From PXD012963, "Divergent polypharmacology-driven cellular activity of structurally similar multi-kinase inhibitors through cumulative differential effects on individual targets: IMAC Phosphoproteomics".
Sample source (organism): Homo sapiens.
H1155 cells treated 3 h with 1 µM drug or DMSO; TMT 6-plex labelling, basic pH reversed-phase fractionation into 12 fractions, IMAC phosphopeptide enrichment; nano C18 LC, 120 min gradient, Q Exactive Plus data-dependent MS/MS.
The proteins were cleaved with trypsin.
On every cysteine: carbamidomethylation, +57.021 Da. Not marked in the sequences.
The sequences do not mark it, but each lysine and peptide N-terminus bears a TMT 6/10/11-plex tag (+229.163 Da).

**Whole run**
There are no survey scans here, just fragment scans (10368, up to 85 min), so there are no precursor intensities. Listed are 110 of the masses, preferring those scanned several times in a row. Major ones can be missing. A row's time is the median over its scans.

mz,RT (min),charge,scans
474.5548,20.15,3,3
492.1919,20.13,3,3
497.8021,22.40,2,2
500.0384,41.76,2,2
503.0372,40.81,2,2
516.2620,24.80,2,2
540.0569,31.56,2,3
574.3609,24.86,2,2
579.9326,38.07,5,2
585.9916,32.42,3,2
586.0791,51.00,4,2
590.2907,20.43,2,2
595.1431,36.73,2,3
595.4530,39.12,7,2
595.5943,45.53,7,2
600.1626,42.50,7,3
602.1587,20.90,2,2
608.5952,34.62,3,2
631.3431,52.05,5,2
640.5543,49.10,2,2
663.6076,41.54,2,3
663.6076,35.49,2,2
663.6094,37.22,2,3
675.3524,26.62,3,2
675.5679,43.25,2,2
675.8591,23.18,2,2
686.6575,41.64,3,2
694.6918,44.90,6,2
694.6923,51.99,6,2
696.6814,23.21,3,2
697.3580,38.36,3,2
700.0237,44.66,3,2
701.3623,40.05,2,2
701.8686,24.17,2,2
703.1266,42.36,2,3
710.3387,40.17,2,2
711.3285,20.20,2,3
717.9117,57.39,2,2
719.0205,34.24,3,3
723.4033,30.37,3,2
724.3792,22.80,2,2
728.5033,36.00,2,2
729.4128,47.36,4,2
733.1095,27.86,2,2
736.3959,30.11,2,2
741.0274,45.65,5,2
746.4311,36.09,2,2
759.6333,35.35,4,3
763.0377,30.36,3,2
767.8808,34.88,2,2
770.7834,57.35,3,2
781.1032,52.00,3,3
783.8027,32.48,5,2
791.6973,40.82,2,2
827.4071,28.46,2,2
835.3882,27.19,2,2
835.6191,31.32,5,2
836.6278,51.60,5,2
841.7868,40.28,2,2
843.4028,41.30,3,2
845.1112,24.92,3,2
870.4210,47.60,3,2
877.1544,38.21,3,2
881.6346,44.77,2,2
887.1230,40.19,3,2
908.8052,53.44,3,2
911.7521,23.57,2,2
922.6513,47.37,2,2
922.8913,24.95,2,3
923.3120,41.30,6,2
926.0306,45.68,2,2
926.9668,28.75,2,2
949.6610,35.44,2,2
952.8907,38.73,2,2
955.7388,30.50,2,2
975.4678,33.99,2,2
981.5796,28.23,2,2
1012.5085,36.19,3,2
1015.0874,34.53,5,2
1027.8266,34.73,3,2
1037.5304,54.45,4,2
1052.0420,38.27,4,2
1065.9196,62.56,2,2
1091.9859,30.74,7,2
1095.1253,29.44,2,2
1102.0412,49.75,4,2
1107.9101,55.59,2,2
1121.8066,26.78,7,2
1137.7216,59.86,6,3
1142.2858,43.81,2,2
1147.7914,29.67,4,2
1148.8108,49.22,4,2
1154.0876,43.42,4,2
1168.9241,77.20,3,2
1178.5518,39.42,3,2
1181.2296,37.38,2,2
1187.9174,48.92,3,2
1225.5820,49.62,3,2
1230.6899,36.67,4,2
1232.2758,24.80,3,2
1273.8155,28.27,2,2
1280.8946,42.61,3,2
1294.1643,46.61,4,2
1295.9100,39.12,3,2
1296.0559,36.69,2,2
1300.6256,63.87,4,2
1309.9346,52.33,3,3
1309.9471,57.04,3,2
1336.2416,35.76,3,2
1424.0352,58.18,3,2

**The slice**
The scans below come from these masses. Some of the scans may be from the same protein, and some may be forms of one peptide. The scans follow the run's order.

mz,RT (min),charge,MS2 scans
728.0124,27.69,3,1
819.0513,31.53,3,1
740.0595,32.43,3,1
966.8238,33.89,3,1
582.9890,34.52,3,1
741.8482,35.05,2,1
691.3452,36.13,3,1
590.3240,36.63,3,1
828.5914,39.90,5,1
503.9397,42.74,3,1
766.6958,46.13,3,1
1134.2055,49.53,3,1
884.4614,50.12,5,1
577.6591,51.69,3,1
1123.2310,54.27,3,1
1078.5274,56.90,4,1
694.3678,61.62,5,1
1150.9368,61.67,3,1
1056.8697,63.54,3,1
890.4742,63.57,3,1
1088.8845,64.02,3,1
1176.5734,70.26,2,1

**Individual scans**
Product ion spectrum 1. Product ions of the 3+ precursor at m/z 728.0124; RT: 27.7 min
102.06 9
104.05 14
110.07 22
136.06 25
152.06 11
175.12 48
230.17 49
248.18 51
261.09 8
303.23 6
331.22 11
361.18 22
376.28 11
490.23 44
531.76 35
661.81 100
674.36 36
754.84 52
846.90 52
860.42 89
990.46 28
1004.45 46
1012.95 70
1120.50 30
Possible sequences:
- TVEDADMELTSRDEGER 0.90
Fragment assignments: 661.81 = y11^2, 860.42 = b6, 846.90 = b13^2, 754.84 = y13^2, 230.17 = whole tag, 175.12 = y1, 1004.45 = b16^2, 490.23 = y4, 674.36 = b4, 531.76 = y9^2, 1120.50 = b8, 361.18 = y3, 104.05 = imm(M), 331.22 = b1, 102.06 = imm(E), 261.09 = internal-ME, 303.23 = a1

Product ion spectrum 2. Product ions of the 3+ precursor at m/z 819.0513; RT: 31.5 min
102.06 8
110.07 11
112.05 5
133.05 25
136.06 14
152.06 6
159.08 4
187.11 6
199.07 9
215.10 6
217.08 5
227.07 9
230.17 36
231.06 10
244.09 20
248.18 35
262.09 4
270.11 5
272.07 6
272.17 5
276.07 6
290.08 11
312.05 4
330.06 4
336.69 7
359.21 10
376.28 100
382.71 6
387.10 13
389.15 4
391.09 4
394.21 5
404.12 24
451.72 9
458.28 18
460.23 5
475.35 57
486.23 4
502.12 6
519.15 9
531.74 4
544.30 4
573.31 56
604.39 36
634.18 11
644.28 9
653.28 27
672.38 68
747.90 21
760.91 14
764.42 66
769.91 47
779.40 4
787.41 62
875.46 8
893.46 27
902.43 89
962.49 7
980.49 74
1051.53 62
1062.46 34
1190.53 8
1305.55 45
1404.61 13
Possible sequences:
- EVDVDDCQDVASECEVK 0.99
Fragment assignments: 376.28 = y1, 902.43 = b6, 980.49 = y6, 672.38 = b4, 764.42 = y4, 1051.53 = y7, 787.41 = b5, 475.35 = y2, 573.31 = b3, 1305.55 = b9, 230.17 = whole tag, 604.39 = y3, 1062.46 = b7, 893.46 = y5, 404.12 = internal-DCQ, 244.09 = internal-QD, 458.28 = b2, 1404.61 = b10, 290.08 = internal-EC, 359.21 = b1, 231.06 = internal-DD, 519.15 = internal-DDCQ, 199.07 = internal-SE-H2O, 102.06 = imm(E), 875.46 = y5-H2O, 1190.53 = b8, 962.49 = y6-H2O, 276.07 = internal-DC, 187.11 = internal-VD-CO, 272.07 = internal-EC-H2O, 215.10 = internal-VD, 382.71 = y4^2, 217.08 = internal-SE, 159.08 = internal-AS, 389.15 = internal-CEV, 262.09 = internal-EC-CO, 391.09 = internal-DDC

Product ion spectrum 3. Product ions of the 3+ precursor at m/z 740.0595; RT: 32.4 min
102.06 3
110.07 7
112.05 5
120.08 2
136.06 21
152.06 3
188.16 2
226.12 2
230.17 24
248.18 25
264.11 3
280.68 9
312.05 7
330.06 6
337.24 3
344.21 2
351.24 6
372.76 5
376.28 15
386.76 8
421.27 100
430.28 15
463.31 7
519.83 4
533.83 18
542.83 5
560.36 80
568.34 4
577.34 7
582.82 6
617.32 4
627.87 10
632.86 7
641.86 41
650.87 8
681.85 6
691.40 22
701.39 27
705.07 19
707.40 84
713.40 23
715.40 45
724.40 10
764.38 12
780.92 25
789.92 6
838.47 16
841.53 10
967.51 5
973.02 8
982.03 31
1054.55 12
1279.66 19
Possible sequences:
- NKAS(ph)PQSEFMPSK 0.99
Fragment assignments: 421.27 = b4-H3PO4^2, 707.40 = precursor-H3PO4^3, 560.36 = y3, 715.40 = b9-H3PO4^2, 641.86 = b8-H3PO4^2, 780.92 = b10-H3PO4^2, 230.17 = whole tag, 691.40 = y4, 1279.66 = y9, 533.83 = b6-H3PO4^2, 838.47 = y5, 376.28 = y1, 764.38 = b9^2, 1054.55 = y7, 841.53 = b4-H3PO4, 280.68 = y3^2, 386.76 = b3^2, 577.34 = b7-H3PO4^2, 463.31 = y2, 351.24 = b2^2, 582.82 = b6^2, 681.85 = b8-H2O^2, 967.51 = y6, 617.32 = b7-H2O^2, 102.06 = imm(E), 120.08 = imm(F), 344.21 = b1, 226.12 = internal-PQ

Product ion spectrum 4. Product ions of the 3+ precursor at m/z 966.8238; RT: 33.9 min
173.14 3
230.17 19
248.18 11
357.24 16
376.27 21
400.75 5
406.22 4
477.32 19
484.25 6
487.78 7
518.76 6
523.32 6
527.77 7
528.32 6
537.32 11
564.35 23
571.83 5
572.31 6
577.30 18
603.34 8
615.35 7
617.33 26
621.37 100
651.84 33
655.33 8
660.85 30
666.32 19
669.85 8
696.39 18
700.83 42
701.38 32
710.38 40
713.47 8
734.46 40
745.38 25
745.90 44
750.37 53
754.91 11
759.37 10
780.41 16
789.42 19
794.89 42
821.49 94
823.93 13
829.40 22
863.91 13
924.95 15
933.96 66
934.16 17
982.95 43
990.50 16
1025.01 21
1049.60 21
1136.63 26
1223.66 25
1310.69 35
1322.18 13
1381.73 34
Possible sequences:
- KGS(ph)SSSVCSVASSSDISLGSTK 0.90
- KGSS(ph)SSVCSVASSSDISLGSTK 0.05
The site of the modification is ambiguous.
Fragment assignments under the best match: 621.37 = y4, 821.49 = y6, 933.96 = b15-H3PO4^2, 750.37 = b10-H2O^2, 745.90 = b11-H3PO4^2, 982.95 = b15^2, 794.89 = b11^2, 700.83 = b9-H2O^2, 710.38 = b10-H3PO4^2, 734.46 = y5, 1310.69 = y11, 1381.73 = y12, 660.85 = b9-H3PO4^2, 617.33 = b8-H3PO4^2, 1136.63 = y9, 1223.66 = y10, 564.35 = y3, 829.40 = b12-H2O^2, 1049.60 = y8, 376.27 = y1, 789.42 = b12-H3PO4^2, 230.17 = whole tag, 477.32 = y2, 666.32 = b8^2, 577.30 = b7-H2O^2, 934.16 = precursor-H3PO4^3, 990.50 = b16-H3PO4^2, 357.24 = b3-H3PO4^2, 537.32 = b7-H3PO4^2, 759.37 = b10^2, 713.47 = b3-H3PO4, 527.77 = b6-H2O^2, 487.78 = b6-H3PO4^2, 484.25 = b5-H2O^2, 400.75 = b4-H3PO4^2, 406.22 = b3^2

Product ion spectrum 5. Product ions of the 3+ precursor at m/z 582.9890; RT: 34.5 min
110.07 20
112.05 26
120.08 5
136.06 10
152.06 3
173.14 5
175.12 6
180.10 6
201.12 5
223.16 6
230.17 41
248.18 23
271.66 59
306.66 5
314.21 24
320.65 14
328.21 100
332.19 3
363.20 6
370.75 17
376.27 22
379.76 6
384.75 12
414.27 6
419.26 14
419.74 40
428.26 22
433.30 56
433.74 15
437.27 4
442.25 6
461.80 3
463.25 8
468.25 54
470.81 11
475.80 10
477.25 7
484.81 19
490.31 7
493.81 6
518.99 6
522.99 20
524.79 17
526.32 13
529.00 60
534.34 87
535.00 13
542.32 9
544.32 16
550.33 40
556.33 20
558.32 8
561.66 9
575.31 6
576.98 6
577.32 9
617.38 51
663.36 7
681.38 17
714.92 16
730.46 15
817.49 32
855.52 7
Possible sequences:
- RSS(ph)LLSLM(ox)TGK 0.85
- RS(ph)SLLSLM(ox)TGK 0.15
The site of the modification is ambiguous.
Fragment assignments under the best match: 328.21 = b4-H3PO4^2, 534.34 = y3, 271.66 = b3-H3PO4^2, 433.30 = y2, 468.25 = b6-H2O^2, 617.38 = y4-CH4SO, 230.17 = whole tag, 550.33 = precursor-H3PO4^3, 817.49 = y6-CH4SO, 314.21 = internal-LLS, 376.27 = y1, 428.26 = b6-H3PO4^2, 484.81 = b7-H3PO4^2, 681.38 = y4, 524.79 = b7-H2O^2, 433.74 = b5^2, 730.46 = y5-CH4SO, 320.65 = b3^2, 384.75 = b5-H3PO4^2, 542.32 = b3-H3PO4, 577.32 = precursor-H2O^3 13C, 558.32 = b8-H3PO4^2, 477.25 = b6^2, 855.52 = b6-H3PO4, 576.98 = precursor-H2O^3, 201.12 = internal-LS, 332.19 = y4-H2O^2

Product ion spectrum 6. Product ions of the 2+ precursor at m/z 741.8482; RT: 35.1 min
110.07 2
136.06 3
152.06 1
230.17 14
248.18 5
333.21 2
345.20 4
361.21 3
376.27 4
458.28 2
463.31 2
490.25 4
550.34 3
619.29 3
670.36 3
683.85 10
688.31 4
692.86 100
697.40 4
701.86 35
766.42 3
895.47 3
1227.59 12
Possible sequences:
- MEES(ph)FSSK 0.99
Fragment assignments: 692.86 = precursor-H3PO4^2, 230.17 = whole tag, 376.27 = y1, 490.25 = b2, 688.31 = b4-H3PO4, 697.40 = y4, 619.29 = b3, 361.21 = b1, 895.47 = y6-H3PO4, 766.42 = y5-H3PO4, 550.34 = y3, 333.21 = a1, 463.31 = y2

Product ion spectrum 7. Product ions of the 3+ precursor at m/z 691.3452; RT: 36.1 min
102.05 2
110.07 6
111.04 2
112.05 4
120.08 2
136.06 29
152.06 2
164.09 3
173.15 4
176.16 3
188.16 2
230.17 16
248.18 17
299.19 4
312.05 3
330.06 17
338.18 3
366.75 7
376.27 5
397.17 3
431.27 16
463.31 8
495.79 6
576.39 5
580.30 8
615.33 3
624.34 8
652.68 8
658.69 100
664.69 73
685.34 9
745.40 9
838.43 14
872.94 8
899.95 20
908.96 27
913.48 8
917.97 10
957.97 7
Possible sequences:
- S(ph)GELEQEEERLSK 0.99
Fragment assignments: 658.69 = precursor-H3PO4^3, 230.17 = whole tag, 431.27 = y5^2, 838.43 = y12^2, 745.40 = y10^2, 685.34 = precursor-H2O^3, 624.34 = y8^2, 463.31 = y2, 366.75 = y4^2, 495.79 = y6^2, 376.27 = y1, 576.39 = y3, 397.17 = b1, 615.33 = y8-H2O^2, 102.05 = imm(E)

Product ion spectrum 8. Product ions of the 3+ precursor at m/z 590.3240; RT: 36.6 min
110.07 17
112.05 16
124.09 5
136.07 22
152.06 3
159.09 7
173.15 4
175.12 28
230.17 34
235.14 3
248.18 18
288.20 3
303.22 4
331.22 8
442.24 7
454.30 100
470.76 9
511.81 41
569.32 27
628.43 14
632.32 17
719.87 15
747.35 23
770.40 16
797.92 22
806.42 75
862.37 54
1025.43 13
Possible sequences:
- TWDDDYVLKR 0.99
Fragment assignments: 454.30 = y5^2, 862.37 = b5, 511.81 = y6^2, 230.17 = whole tag, 175.12 = y1, 569.32 = y7^2, 747.35 = b4, 136.07 = imm(Y), 632.32 = b3, 719.87 = y9^2, 628.43 = y3-NH3, 1025.43 = b6, 331.22 = b1, 159.09 = imm(W), 303.22 = a1

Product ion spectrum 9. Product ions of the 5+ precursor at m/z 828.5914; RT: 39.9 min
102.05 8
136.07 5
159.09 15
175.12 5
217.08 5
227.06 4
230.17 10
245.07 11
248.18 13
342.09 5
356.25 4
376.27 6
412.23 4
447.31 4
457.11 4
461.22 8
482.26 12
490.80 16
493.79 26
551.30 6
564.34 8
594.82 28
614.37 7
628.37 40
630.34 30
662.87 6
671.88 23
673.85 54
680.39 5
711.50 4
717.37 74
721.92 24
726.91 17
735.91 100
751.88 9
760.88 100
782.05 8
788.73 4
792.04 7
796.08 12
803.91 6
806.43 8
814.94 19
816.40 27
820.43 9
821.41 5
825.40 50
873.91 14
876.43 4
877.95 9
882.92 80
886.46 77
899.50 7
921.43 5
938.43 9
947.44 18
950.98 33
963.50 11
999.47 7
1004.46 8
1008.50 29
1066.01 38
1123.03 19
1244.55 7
Possible sequences:
- VLLRPGDFQSQWDEDDNEDESSSASDVMSHKR selected as M+1 0.95
Fragment assignments: 760.88 = y12^2, 735.91 = b11^2, 882.92 = y14^2, 886.46 = b13^2, 717.37 = y11^2, 673.85 = y10^2, 825.40 = y13^2, 628.37 = b9^2, 1066.01 = b16^2, 950.98 = b14^2, 630.34 = y9^2, 1008.50 = b15^2, 594.82 = y8^2, 816.40 = y13-H2O^2, 493.79 = y6^2, 671.88 = b10^2, 1123.03 = b17^2, 947.44 = y15^2, 726.91 = b11-H2O^2, 490.80 = b7^2, 159.09 = imm(W), 873.91 = y14-H2O^2, 245.07 = internal-DE, 230.17 = whole tag, 938.43 = y15-H2O^2, 877.95 = b13-NH3^2, 751.88 = y12-H2O^2, 1004.46 = y16^2, 564.34 = b8^2, 102.05 = imm(E), 551.30 = y7^2, 662.87 = b10-H2O^2, 217.08 = internal-ES, 175.12 = y1, 356.25 = b4^2, 227.06 = internal-DE-H2O, 711.50 = b4

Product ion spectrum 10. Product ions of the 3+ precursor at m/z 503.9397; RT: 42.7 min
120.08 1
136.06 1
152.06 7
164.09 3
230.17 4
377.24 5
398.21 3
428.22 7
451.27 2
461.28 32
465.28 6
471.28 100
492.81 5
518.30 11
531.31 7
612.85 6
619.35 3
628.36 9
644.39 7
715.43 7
Possible sequences:
- FPGLALRPS(ph)SR 0.50
- FPGLALRPSS(ph)R 0.45
The site of the modification is ambiguous.
Fragment assignments under the best match: 471.28 = precursor-H3PO4^3, 518.30 = y10-H3PO4^2, 531.31 = b3, 428.22 = y4-H3PO4, 644.39 = b4, 715.43 = b5, 377.24 = b1, 492.81 = b7^2, 230.17 = whole tag, 120.08 = imm(F)

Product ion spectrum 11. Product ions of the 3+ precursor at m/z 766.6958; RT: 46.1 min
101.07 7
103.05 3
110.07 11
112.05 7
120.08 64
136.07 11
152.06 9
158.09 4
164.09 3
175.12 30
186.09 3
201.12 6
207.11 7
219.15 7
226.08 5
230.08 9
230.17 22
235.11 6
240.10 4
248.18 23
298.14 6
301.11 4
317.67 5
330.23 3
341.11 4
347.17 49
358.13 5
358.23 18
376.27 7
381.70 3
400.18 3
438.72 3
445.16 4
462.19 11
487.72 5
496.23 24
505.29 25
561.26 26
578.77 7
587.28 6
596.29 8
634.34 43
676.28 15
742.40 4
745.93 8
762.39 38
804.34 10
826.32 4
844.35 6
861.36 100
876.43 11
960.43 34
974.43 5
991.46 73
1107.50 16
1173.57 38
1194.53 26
Possible sequences:
- QFEQNDLSFVGQDVDGDR 0.99
Fragment assignments: 861.36 = y8, 991.46 = b6, 120.08 = imm(F), 347.17 = y3, 634.34 = b3, 762.39 = b4, 1173.57 = b8-H2O, 960.43 = y9, 175.12 = y1, 1194.53 = y11, 561.26 = y5, 505.29 = b2, 230.17 = whole tag, 358.23 = b1, 1107.50 = y10, 676.28 = y6, 462.19 = y4, 876.43 = b5, 804.34 = y7, 230.08 = internal-ND, 101.07 = imm(Q), 207.11 = internal-SF-CO, 235.11 = internal-SF, 201.12 = internal-LS, 358.13 = internal-QND, 974.43 = b6-NH3, 301.11 = internal-GQD, 445.16 = y4-NH3, 158.09 = y1-NH3, 400.18 = internal-VGQD, 330.23 = a1, 186.09 = internal-GQ

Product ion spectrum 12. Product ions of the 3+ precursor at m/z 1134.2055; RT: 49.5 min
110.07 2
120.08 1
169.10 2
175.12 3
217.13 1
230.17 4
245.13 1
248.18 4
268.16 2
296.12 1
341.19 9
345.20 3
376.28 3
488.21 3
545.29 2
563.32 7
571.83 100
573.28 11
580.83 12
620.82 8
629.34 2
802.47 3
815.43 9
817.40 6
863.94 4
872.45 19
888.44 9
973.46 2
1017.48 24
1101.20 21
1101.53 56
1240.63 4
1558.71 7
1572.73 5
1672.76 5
Possible sequences:
- DGGNPFAEPSELDNPFQDPAVIQHRPS(ph)R selected as M+1 0.90
Fragment assignments: 571.83 = y10-H3PO4^2, 1101.53 = precursor-H3PO4^3 13C, 1017.48 = b8, 1101.20 = precursor-H3PO4^3, 872.45 = y15-H3PO4^2, 573.28 = b4, 815.43 = y14-H3PO4^2, 888.44 = b7, 341.19 = y3-H3PO4, 620.82 = y10^2, 1558.71 = b13, 817.40 = b6, 1672.76 = b14, 230.17 = whole tag, 1240.63 = y10, 345.20 = b1, 175.12 = y1, 488.21 = internal-PFQD, 629.34 = y11-H3PO4^2, 268.16 = internal-PAV, 973.46 = y7, 169.10 = internal-PA, 545.29 = a4, 110.07 = imm(H), 245.13 = internal-PF, 217.13 = internal-PF-CO, 120.08 = imm(F)

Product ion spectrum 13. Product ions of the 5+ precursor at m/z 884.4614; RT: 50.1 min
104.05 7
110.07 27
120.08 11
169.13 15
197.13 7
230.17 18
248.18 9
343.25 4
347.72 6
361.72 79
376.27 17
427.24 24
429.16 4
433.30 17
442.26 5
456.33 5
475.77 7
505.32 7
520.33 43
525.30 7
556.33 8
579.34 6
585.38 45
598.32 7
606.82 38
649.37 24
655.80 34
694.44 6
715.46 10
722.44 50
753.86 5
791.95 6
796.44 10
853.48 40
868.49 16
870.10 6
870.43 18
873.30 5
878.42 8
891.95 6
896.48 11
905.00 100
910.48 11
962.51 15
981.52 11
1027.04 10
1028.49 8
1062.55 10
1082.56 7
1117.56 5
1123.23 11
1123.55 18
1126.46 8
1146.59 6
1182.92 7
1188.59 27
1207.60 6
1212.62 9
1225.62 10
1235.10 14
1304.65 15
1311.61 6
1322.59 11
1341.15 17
Possible sequences:
- ILEHMPVSNQKPDTDEAEDPEKMLANFESGK selected as M+2 0.99
Fragment assignments: 905.00 = y12^2, 361.72 = b4^2, 722.44 = b4, 585.38 = b3, 520.33 = y3, 853.48 = b5, 1188.59 = y26^3, 110.07 = imm(H), 649.37 = y4, 427.24 = b5^2, 230.17 = whole tag, 870.43 = b19^3 13C, 1341.15 = y20^2, 376.27 = y1, 433.30 = y2, 868.49 = b11^2, 1304.65 = b19^2, 962.51 = y13^2, 169.13 = internal-PV-CO, 1235.10 = y18^2, 1123.23 = y24^3, 120.08 = imm(F), 910.48 = y6, 981.52 = y7, 896.48 = y12-NH3^2, 1062.55 = y15^2, 796.44 = y5, 1027.04 = y14^2, 525.30 = b7^2, 475.77 = b6^2, 1082.56 = b15^2, 104.05 = imm(M), 197.13 = internal-PV, 791.95 = y10^2, 870.10 = b19^3, 694.44 = a4, 579.34 = b11^3, 456.33 = b2, 343.25 = b1, 429.16 = internal-PDTD

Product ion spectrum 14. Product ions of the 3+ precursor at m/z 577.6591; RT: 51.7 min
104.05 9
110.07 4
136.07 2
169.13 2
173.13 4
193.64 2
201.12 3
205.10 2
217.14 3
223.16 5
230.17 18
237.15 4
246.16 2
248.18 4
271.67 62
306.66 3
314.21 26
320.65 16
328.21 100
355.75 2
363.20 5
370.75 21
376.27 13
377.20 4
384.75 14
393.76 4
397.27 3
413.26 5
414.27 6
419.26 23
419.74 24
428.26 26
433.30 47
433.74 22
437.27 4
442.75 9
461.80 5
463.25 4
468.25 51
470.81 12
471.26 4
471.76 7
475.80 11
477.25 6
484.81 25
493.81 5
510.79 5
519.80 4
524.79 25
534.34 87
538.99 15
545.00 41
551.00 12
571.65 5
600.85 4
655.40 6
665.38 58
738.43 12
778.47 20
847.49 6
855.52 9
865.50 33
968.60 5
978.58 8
Relative to scan 5, this peptide measures about 15.99 Da lighter. Recurring here: scan 5's b3^2, b5^2, b6^2, y1, y2 and y3. Shifted by that mass: that scan's y4 to 665.38.
Possible sequences:
- RSS(ph)LLSLMTGK 0.90
- RS(ph)SLLSLMTGK 0.05
The site of the modification is ambiguous.
Fragment assignments under the best match: 328.21 = b4-H3PO4^2, 534.34 = y3, 271.67 = b3-H3PO4^2, 665.38 = y4, 468.25 = b6-H2O^2, 433.30 = y2, 545.00 = precursor-H3PO4^3, 865.50 = y6, 428.26 = b6-H3PO4^2, 484.81 = b7-H3PO4^2, 524.79 = b7-H2O^2, 433.74 = b5^2, 778.47 = y5, 230.17 = whole tag, 320.65 = b3^2, 384.75 = b5-H3PO4^2, 376.27 = y1, 855.52 = b6-H3PO4, 104.05 = imm(M), 978.58 = y7, 847.49 = y6-H2O, 477.25 = b6^2, 655.40 = b4-H3PO4, 571.65 = precursor-H2O^3, 968.60 = b7-H3PO4, 173.13 = internal-LS-CO, 237.15 = b2^2, 377.20 = b4^2, 600.85 = b9-H3PO4^2, 201.12 = internal-LS, 193.64 = b1^2

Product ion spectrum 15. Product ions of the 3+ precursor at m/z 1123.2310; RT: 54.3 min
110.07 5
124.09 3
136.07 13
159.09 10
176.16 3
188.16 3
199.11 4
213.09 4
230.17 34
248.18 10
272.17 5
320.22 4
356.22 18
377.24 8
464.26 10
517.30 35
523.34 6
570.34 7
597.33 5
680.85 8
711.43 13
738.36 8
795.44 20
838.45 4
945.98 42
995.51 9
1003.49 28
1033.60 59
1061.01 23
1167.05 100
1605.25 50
Possible sequences:
- FSPKDPDDDKFFQSAMSICSSLR selected as M+2 0.90
Fragment assignments: 1167.05 = y18^2, 1033.60 = b5, 945.98 = y14^2, 517.30 = b5^2, 230.17 = whole tag, 1003.49 = y15^2, 1061.01 = y16^2, 464.26 = b2, 738.36 = b9^2, 377.24 = b1, 680.85 = b8^2, 570.34 = internal-PKD, 213.09 = internal-DP

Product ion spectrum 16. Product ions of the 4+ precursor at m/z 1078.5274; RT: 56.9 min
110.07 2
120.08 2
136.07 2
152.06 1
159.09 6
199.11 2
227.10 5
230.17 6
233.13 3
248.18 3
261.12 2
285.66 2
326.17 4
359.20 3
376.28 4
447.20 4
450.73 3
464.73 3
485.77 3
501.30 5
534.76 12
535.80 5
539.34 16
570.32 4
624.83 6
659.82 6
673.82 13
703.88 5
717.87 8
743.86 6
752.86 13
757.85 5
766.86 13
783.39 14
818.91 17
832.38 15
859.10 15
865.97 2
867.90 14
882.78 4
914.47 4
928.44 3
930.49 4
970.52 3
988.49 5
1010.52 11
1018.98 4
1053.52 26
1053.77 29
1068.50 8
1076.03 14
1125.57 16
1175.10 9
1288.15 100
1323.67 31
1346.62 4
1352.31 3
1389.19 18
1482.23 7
Possible sequences:
- RDS(ph)FIGTPYWMAPEVVMCETSKDRPYDYK selected as M+2 0.99
Fragment assignments: 1288.15 = y17^2, 1323.67 = y18^2, 1053.77 = precursor-H3PO4^4 13C, 1053.52 = precursor-H3PO4^4, 1389.19 = y19^2, 818.91 = b12-H3PO4^2, 539.34 = y2, 1125.57 = y14^2, 832.38 = b11^2, 859.10 = y17^3, 1076.03 = y13^2, 783.39 = b11-H3PO4^2, 867.90 = b12^2, 673.82 = b9^2, 766.86 = b10^2, 534.76 = b7-H2O^2, 1010.52 = y12^2, 1175.10 = y15^2, 1068.50 = b7-H2O, 717.87 = b10-H3PO4^2, 1482.23 = y20^2, 159.09 = imm(W), 624.83 = b9-H3PO4^2, 230.17 = whole tag, 227.10 = internal-PE, 988.49 = y20^3, 535.80 = y6^2, 501.30 = b2, 757.85 = b10-H2O^2, 570.32 = b3-H3PO4, 376.28 = y1, 882.78 = y18^3, 930.49 = y11^2, 914.47 = y5, 326.17 = internal-PEV, 1346.62 = b9, 447.20 = internal-PYW, 928.44 = b5, 464.73 = b5^2, 359.20 = b4-H3PO4^2, 233.13 = internal-PY-CO, 865.97 = y10^2, 261.12 = internal-PY, 199.11 = internal-TP, 120.08 = imm(F), 285.66 = b3-H3PO4^2

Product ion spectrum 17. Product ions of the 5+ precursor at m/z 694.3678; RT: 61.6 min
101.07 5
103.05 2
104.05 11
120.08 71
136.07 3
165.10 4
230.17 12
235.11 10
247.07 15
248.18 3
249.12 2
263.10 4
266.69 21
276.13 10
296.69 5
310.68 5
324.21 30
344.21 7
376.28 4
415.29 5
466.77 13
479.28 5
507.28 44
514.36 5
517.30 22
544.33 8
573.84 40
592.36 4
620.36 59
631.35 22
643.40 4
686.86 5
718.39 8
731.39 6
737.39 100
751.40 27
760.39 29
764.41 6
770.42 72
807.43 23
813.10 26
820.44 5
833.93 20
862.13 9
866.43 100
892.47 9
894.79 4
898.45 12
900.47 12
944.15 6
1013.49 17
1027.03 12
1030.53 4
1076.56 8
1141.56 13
Possible sequences:
- NYIM(ox)DFQVGKEFEEDLTGIDDRK selected as M+2 0.99
Fragment assignments: 737.39 = y15^3, 770.42 = y16^3, 120.08 = imm(F), 620.36 = b3, 507.28 = b2, 573.84 = y8^2, 324.21 = y3^2, 760.39 = y11^2, 813.10 = y17^3, 517.30 = y7^2, 631.35 = y9^2, 266.69 = y2^2, 833.93 = y12^2, 466.77 = y6^2, 230.17 = whole tag, 900.47 = b11^2, 898.45 = y13^2, 104.05 = imm(M), 276.13 = internal-FQ, 235.11 = internal-DF-CO, 862.13 = y18^3, 544.33 = internal-GKE, 718.39 = y14^3, 344.21 = b1, 415.29 = internal-GK, 514.36 = internal-VGK, 479.28 = a2, 101.07 = imm(Q), 686.86 = y10-H2O^2, 263.10 = internal-DF, 643.40 = internal-VGKE, 592.36 = a3, 376.28 = y1, 136.07 = imm(Y)

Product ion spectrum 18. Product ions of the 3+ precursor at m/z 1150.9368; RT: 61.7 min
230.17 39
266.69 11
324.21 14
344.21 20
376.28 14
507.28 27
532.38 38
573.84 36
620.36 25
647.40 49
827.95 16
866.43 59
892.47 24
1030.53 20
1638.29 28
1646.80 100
Possible sequences:
- NYIMDFQVGKEFEEDLTGIDDRK selected as M+1 0.99
Fragment assignments: 866.43 = b5, 647.40 = y3, 230.17 = whole tag, 532.38 = y2, 573.84 = y8^2, 507.28 = b2, 620.36 = b3, 892.47 = b11^2, 344.21 = b1, 1030.53 = b13^2, 827.95 = b10^2, 376.28 = y1, 324.21 = y3^2, 266.69 = y2^2

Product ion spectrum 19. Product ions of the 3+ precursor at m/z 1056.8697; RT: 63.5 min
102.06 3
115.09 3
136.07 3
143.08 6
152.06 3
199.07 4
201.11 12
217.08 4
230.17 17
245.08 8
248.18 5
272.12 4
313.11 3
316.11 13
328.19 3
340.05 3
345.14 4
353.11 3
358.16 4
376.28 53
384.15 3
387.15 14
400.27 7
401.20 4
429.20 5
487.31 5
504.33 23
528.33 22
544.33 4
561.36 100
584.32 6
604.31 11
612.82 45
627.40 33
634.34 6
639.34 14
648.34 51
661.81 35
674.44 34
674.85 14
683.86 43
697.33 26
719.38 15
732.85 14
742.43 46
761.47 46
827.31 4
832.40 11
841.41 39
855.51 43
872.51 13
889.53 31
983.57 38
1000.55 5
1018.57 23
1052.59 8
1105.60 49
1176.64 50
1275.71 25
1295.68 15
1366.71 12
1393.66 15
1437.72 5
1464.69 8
Possible sequences:
- GLQVDLQS(ph)DGAAAEDIVASEQSLGQK selected as M+1 0.99
Fragment assignments: 561.36 = y3, 376.28 = y1, 1176.64 = y9, 1105.60 = y8, 761.47 = y5, 742.43 = b5, 855.51 = b6, 983.57 = b7, 674.44 = y4, 627.40 = b4, 889.53 = y6, 1275.71 = y10, 504.33 = y2, 1018.57 = y7, 528.33 = b3, 230.17 = whole tag, 1295.68 = b11-H3PO4, 1393.66 = b11, 387.15 = internal-AAED, 872.51 = y6-NH3, 316.11 = internal-AED, 1366.71 = b12-H3PO4, 245.08 = internal-ED, 1052.59 = b8-H3PO4, 1464.69 = b12, 400.27 = b2, 143.08 = internal-AA, 487.31 = y2-NH3, 429.20 = internal-AEDI, 217.08 = internal-SE, 544.33 = y3-NH3, 199.07 = internal-SE-H2O, 345.14 = internal-SEQ, 272.12 = internal-AAE, 358.16 = internal-EDI, 328.19 = internal-VDL, 102.06 = imm(E), 340.05 = internal-S(ph)DG, 115.09 = internal-AA-CO

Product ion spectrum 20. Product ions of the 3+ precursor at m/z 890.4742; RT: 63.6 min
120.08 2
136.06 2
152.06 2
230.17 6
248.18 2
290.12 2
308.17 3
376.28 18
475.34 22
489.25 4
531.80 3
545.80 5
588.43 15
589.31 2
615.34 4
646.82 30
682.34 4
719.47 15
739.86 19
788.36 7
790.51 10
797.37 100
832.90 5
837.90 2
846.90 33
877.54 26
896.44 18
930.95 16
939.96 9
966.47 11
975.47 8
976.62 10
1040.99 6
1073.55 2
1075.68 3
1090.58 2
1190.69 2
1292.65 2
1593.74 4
Possible sequences:
- NRDGGTFISDADDVVSAMIVK selected as M+1 0.99
Fragment assignments: 797.37 = b13^2, 846.90 = b14^2, 646.82 = b10^2, 877.54 = y6, 475.34 = y2, 739.86 = b12^2, 376.28 = y1, 896.44 = b15^2, 930.95 = b16-H2O^2, 719.47 = y4, 588.43 = y3, 966.47 = b17-H2O^2, 790.51 = y5, 939.96 = b16^2, 975.47 = b17^2, 788.36 = b13-H2O^2, 1040.99 = b18^2, 230.17 = whole tag, 545.80 = b8^2, 489.25 = b7^2, 1593.74 = b13, 682.34 = b11^2, 615.34 = b3, 1075.68 = y8, 308.17 = b3^2, 1190.69 = y9, 837.90 = b14-H2O^2, 589.31 = b9^2, 1090.58 = b8, 1292.65 = b10, 120.08 = imm(F), 1073.55 = b8-NH3, 290.12 = internal-SAM

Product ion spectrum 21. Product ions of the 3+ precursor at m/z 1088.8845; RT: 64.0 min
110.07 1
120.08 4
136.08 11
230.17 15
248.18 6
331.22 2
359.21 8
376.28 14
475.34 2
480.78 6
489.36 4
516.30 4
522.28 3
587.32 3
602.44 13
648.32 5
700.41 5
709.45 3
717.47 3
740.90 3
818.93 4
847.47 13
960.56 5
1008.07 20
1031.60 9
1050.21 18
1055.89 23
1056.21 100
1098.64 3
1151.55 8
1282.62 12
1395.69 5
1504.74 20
Possible sequences:
- EYGS(ph)TSSIDKQGTSGESFFDLLK selected as M+1 0.45
- EYGSTS(ph)SIDKQGTSGESFFDLLK selected as M+1 0.20
- EYGSTSS(ph)IDKQGTSGESFFDLLK selected as M+1 0.10
- EYGST(ph)SSIDKQGTSGESFFDLLK selected as M+1 0.10
The site of the modification is ambiguous.
Fragment assignments under the best match: 1055.89 = precursor-H3PO4^3, 1008.07 = y14^2, 230.17 = whole tag, 376.28 = y1, 602.44 = y3, 1282.62 = b20-H3PO4^2, 136.08 = imm(Y), 359.21 = b1, 1151.55 = b9-H3PO4, 648.32 = b4-H3PO4, 1395.69 = b22-H3PO4^2, 818.93 = b11-H3PO4^2, 489.36 = y2, 120.08 = imm(F), 1098.64 = y7, 522.28 = b2, 717.47 = y4, 331.22 = a1

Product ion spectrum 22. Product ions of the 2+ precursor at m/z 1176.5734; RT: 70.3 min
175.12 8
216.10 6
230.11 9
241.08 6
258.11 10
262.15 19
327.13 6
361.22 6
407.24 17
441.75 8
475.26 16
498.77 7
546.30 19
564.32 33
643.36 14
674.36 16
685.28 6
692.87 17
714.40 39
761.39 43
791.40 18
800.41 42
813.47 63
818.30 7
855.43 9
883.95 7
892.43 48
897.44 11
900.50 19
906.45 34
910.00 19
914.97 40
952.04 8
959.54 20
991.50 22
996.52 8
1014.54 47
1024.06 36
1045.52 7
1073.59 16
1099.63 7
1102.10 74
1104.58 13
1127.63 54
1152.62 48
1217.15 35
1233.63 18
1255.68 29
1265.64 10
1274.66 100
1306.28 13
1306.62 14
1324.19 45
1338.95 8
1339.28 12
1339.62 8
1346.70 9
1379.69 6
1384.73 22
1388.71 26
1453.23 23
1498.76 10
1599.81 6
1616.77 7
Possible sequences:
- VQGEAVSNIQENTQT(ph)PTVQ 0.70
- VQGEAVSNIQENTQTPT(ph)VQ 0.30
The site of the modification is ambiguous.
Fragment assignments under the best match: 813.47 = b6, 1127.63 = b9, 1014.54 = b8, 714.40 = b5, 1255.68 = b10, 1384.73 = b11, 900.50 = b7, 643.36 = b4, 258.11 = internal-GEA, 1498.76 = b12, 1099.63 = a9, 1599.81 = b13

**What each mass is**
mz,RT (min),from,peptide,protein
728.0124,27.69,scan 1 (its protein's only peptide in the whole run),TVEDADMELTSRDEGER,ANAPC5 (rests on one peptide)
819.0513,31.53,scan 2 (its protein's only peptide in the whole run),EVDVDDCQDVASECEVK,TXN (rests on one peptide)
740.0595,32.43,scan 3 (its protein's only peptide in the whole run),NKAS(ph)PQSEFMPSK,ANLN (rests on one peptide)
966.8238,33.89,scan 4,KGS(ph)SSSVCSVASSSDISLGSTK (site uncertain),HECTD1
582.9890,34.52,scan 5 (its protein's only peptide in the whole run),RSS(ph)LLSLM(ox)TGK (site uncertain),RAB11FIP1 (rests on one peptide)
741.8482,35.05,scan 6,MEES(ph)FSSK,TMPO
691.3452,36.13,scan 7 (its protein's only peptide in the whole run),S(ph)GELEQEEERLSK,CHGA (rests on one peptide)
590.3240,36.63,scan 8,TWDDDYVLKR,HECTD1
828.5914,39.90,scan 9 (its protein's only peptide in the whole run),VLLRPGDFQSQWDEDDNEDESSSASDVMSHKR selected as M+1,RAB11FIP1 (rests on one peptide)
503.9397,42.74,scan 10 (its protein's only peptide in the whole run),FPGLALRPS(ph)SR (site uncertain),INPP5J (rests on one peptide)
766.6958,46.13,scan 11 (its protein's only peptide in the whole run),QFEQNDLSFVGQDVDGDR,CTPS2 (rests on one peptide)
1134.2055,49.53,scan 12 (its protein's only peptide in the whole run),DGGNPFAEPSELDNPFQDPAVIQHRPS(ph)R selected as M+1,SCAMP3 (rests on one peptide)
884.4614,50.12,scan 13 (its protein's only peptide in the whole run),ILEHMPVSNQKPDTDEAEDPEKMLANFESGK selected as M+2,DDX23 (rests on one peptide)
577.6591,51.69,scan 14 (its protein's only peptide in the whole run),RSS(ph)LLSLMTGK (site uncertain),RAB11FIP1 (rests on one peptide)
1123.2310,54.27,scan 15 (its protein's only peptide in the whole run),FSPKDPDDDKFFQSAMSICSSLR selected as M+2,PTCD3 (rests on one peptide)
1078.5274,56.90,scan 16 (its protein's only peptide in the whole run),RDS(ph)FIGTPYWMAPEVVMCETSKDRPYDYK selected as M+2,SLK (rests on one peptide)
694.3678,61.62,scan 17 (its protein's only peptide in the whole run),NYIM(ox)DFQVGKEFEEDLTGIDDRK selected as M+2,RBP1 (rests on one peptide)
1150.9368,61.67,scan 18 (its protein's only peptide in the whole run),NYIMDFQVGKEFEEDLTGIDDRK selected as M+1,RBP1 (rests on one peptide)
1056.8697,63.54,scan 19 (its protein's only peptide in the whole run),GLQVDLQS(ph)DGAAAEDIVASEQSLGQK selected as M+1,MCM4 (rests on one peptide)
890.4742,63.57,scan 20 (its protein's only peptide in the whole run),NRDGGTFISDADDVVSAMIVK selected as M+1,IWS1 (rests on one peptide)
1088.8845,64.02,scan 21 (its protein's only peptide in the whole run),EYGS(ph)TSSIDKQGTSGESFFDLLK selected as M+1 (site uncertain),SIPA1L1 (rests on one peptide)
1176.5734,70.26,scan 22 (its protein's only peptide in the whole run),VQGEAVSNIQENTQT(ph)PTVQ (site uncertain),NACA (or a close relative) (rests on one peptide)

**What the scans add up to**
- Scans 4 and 8: 2 peptides of E3 ubiquitin-protein ligase HECTD1 (HECTD1, Q9ULT8). These scans cover residues 1382-1403 and 1760-1769 of its 2610 residues.
- Scans 5, 9 and 14: 2 peptides of Rab11 family-interacting protein 1 (RAB11FIP1, Q6WKZ4). These scans cover residues 246-277 and 433-443 of its 1283 residues.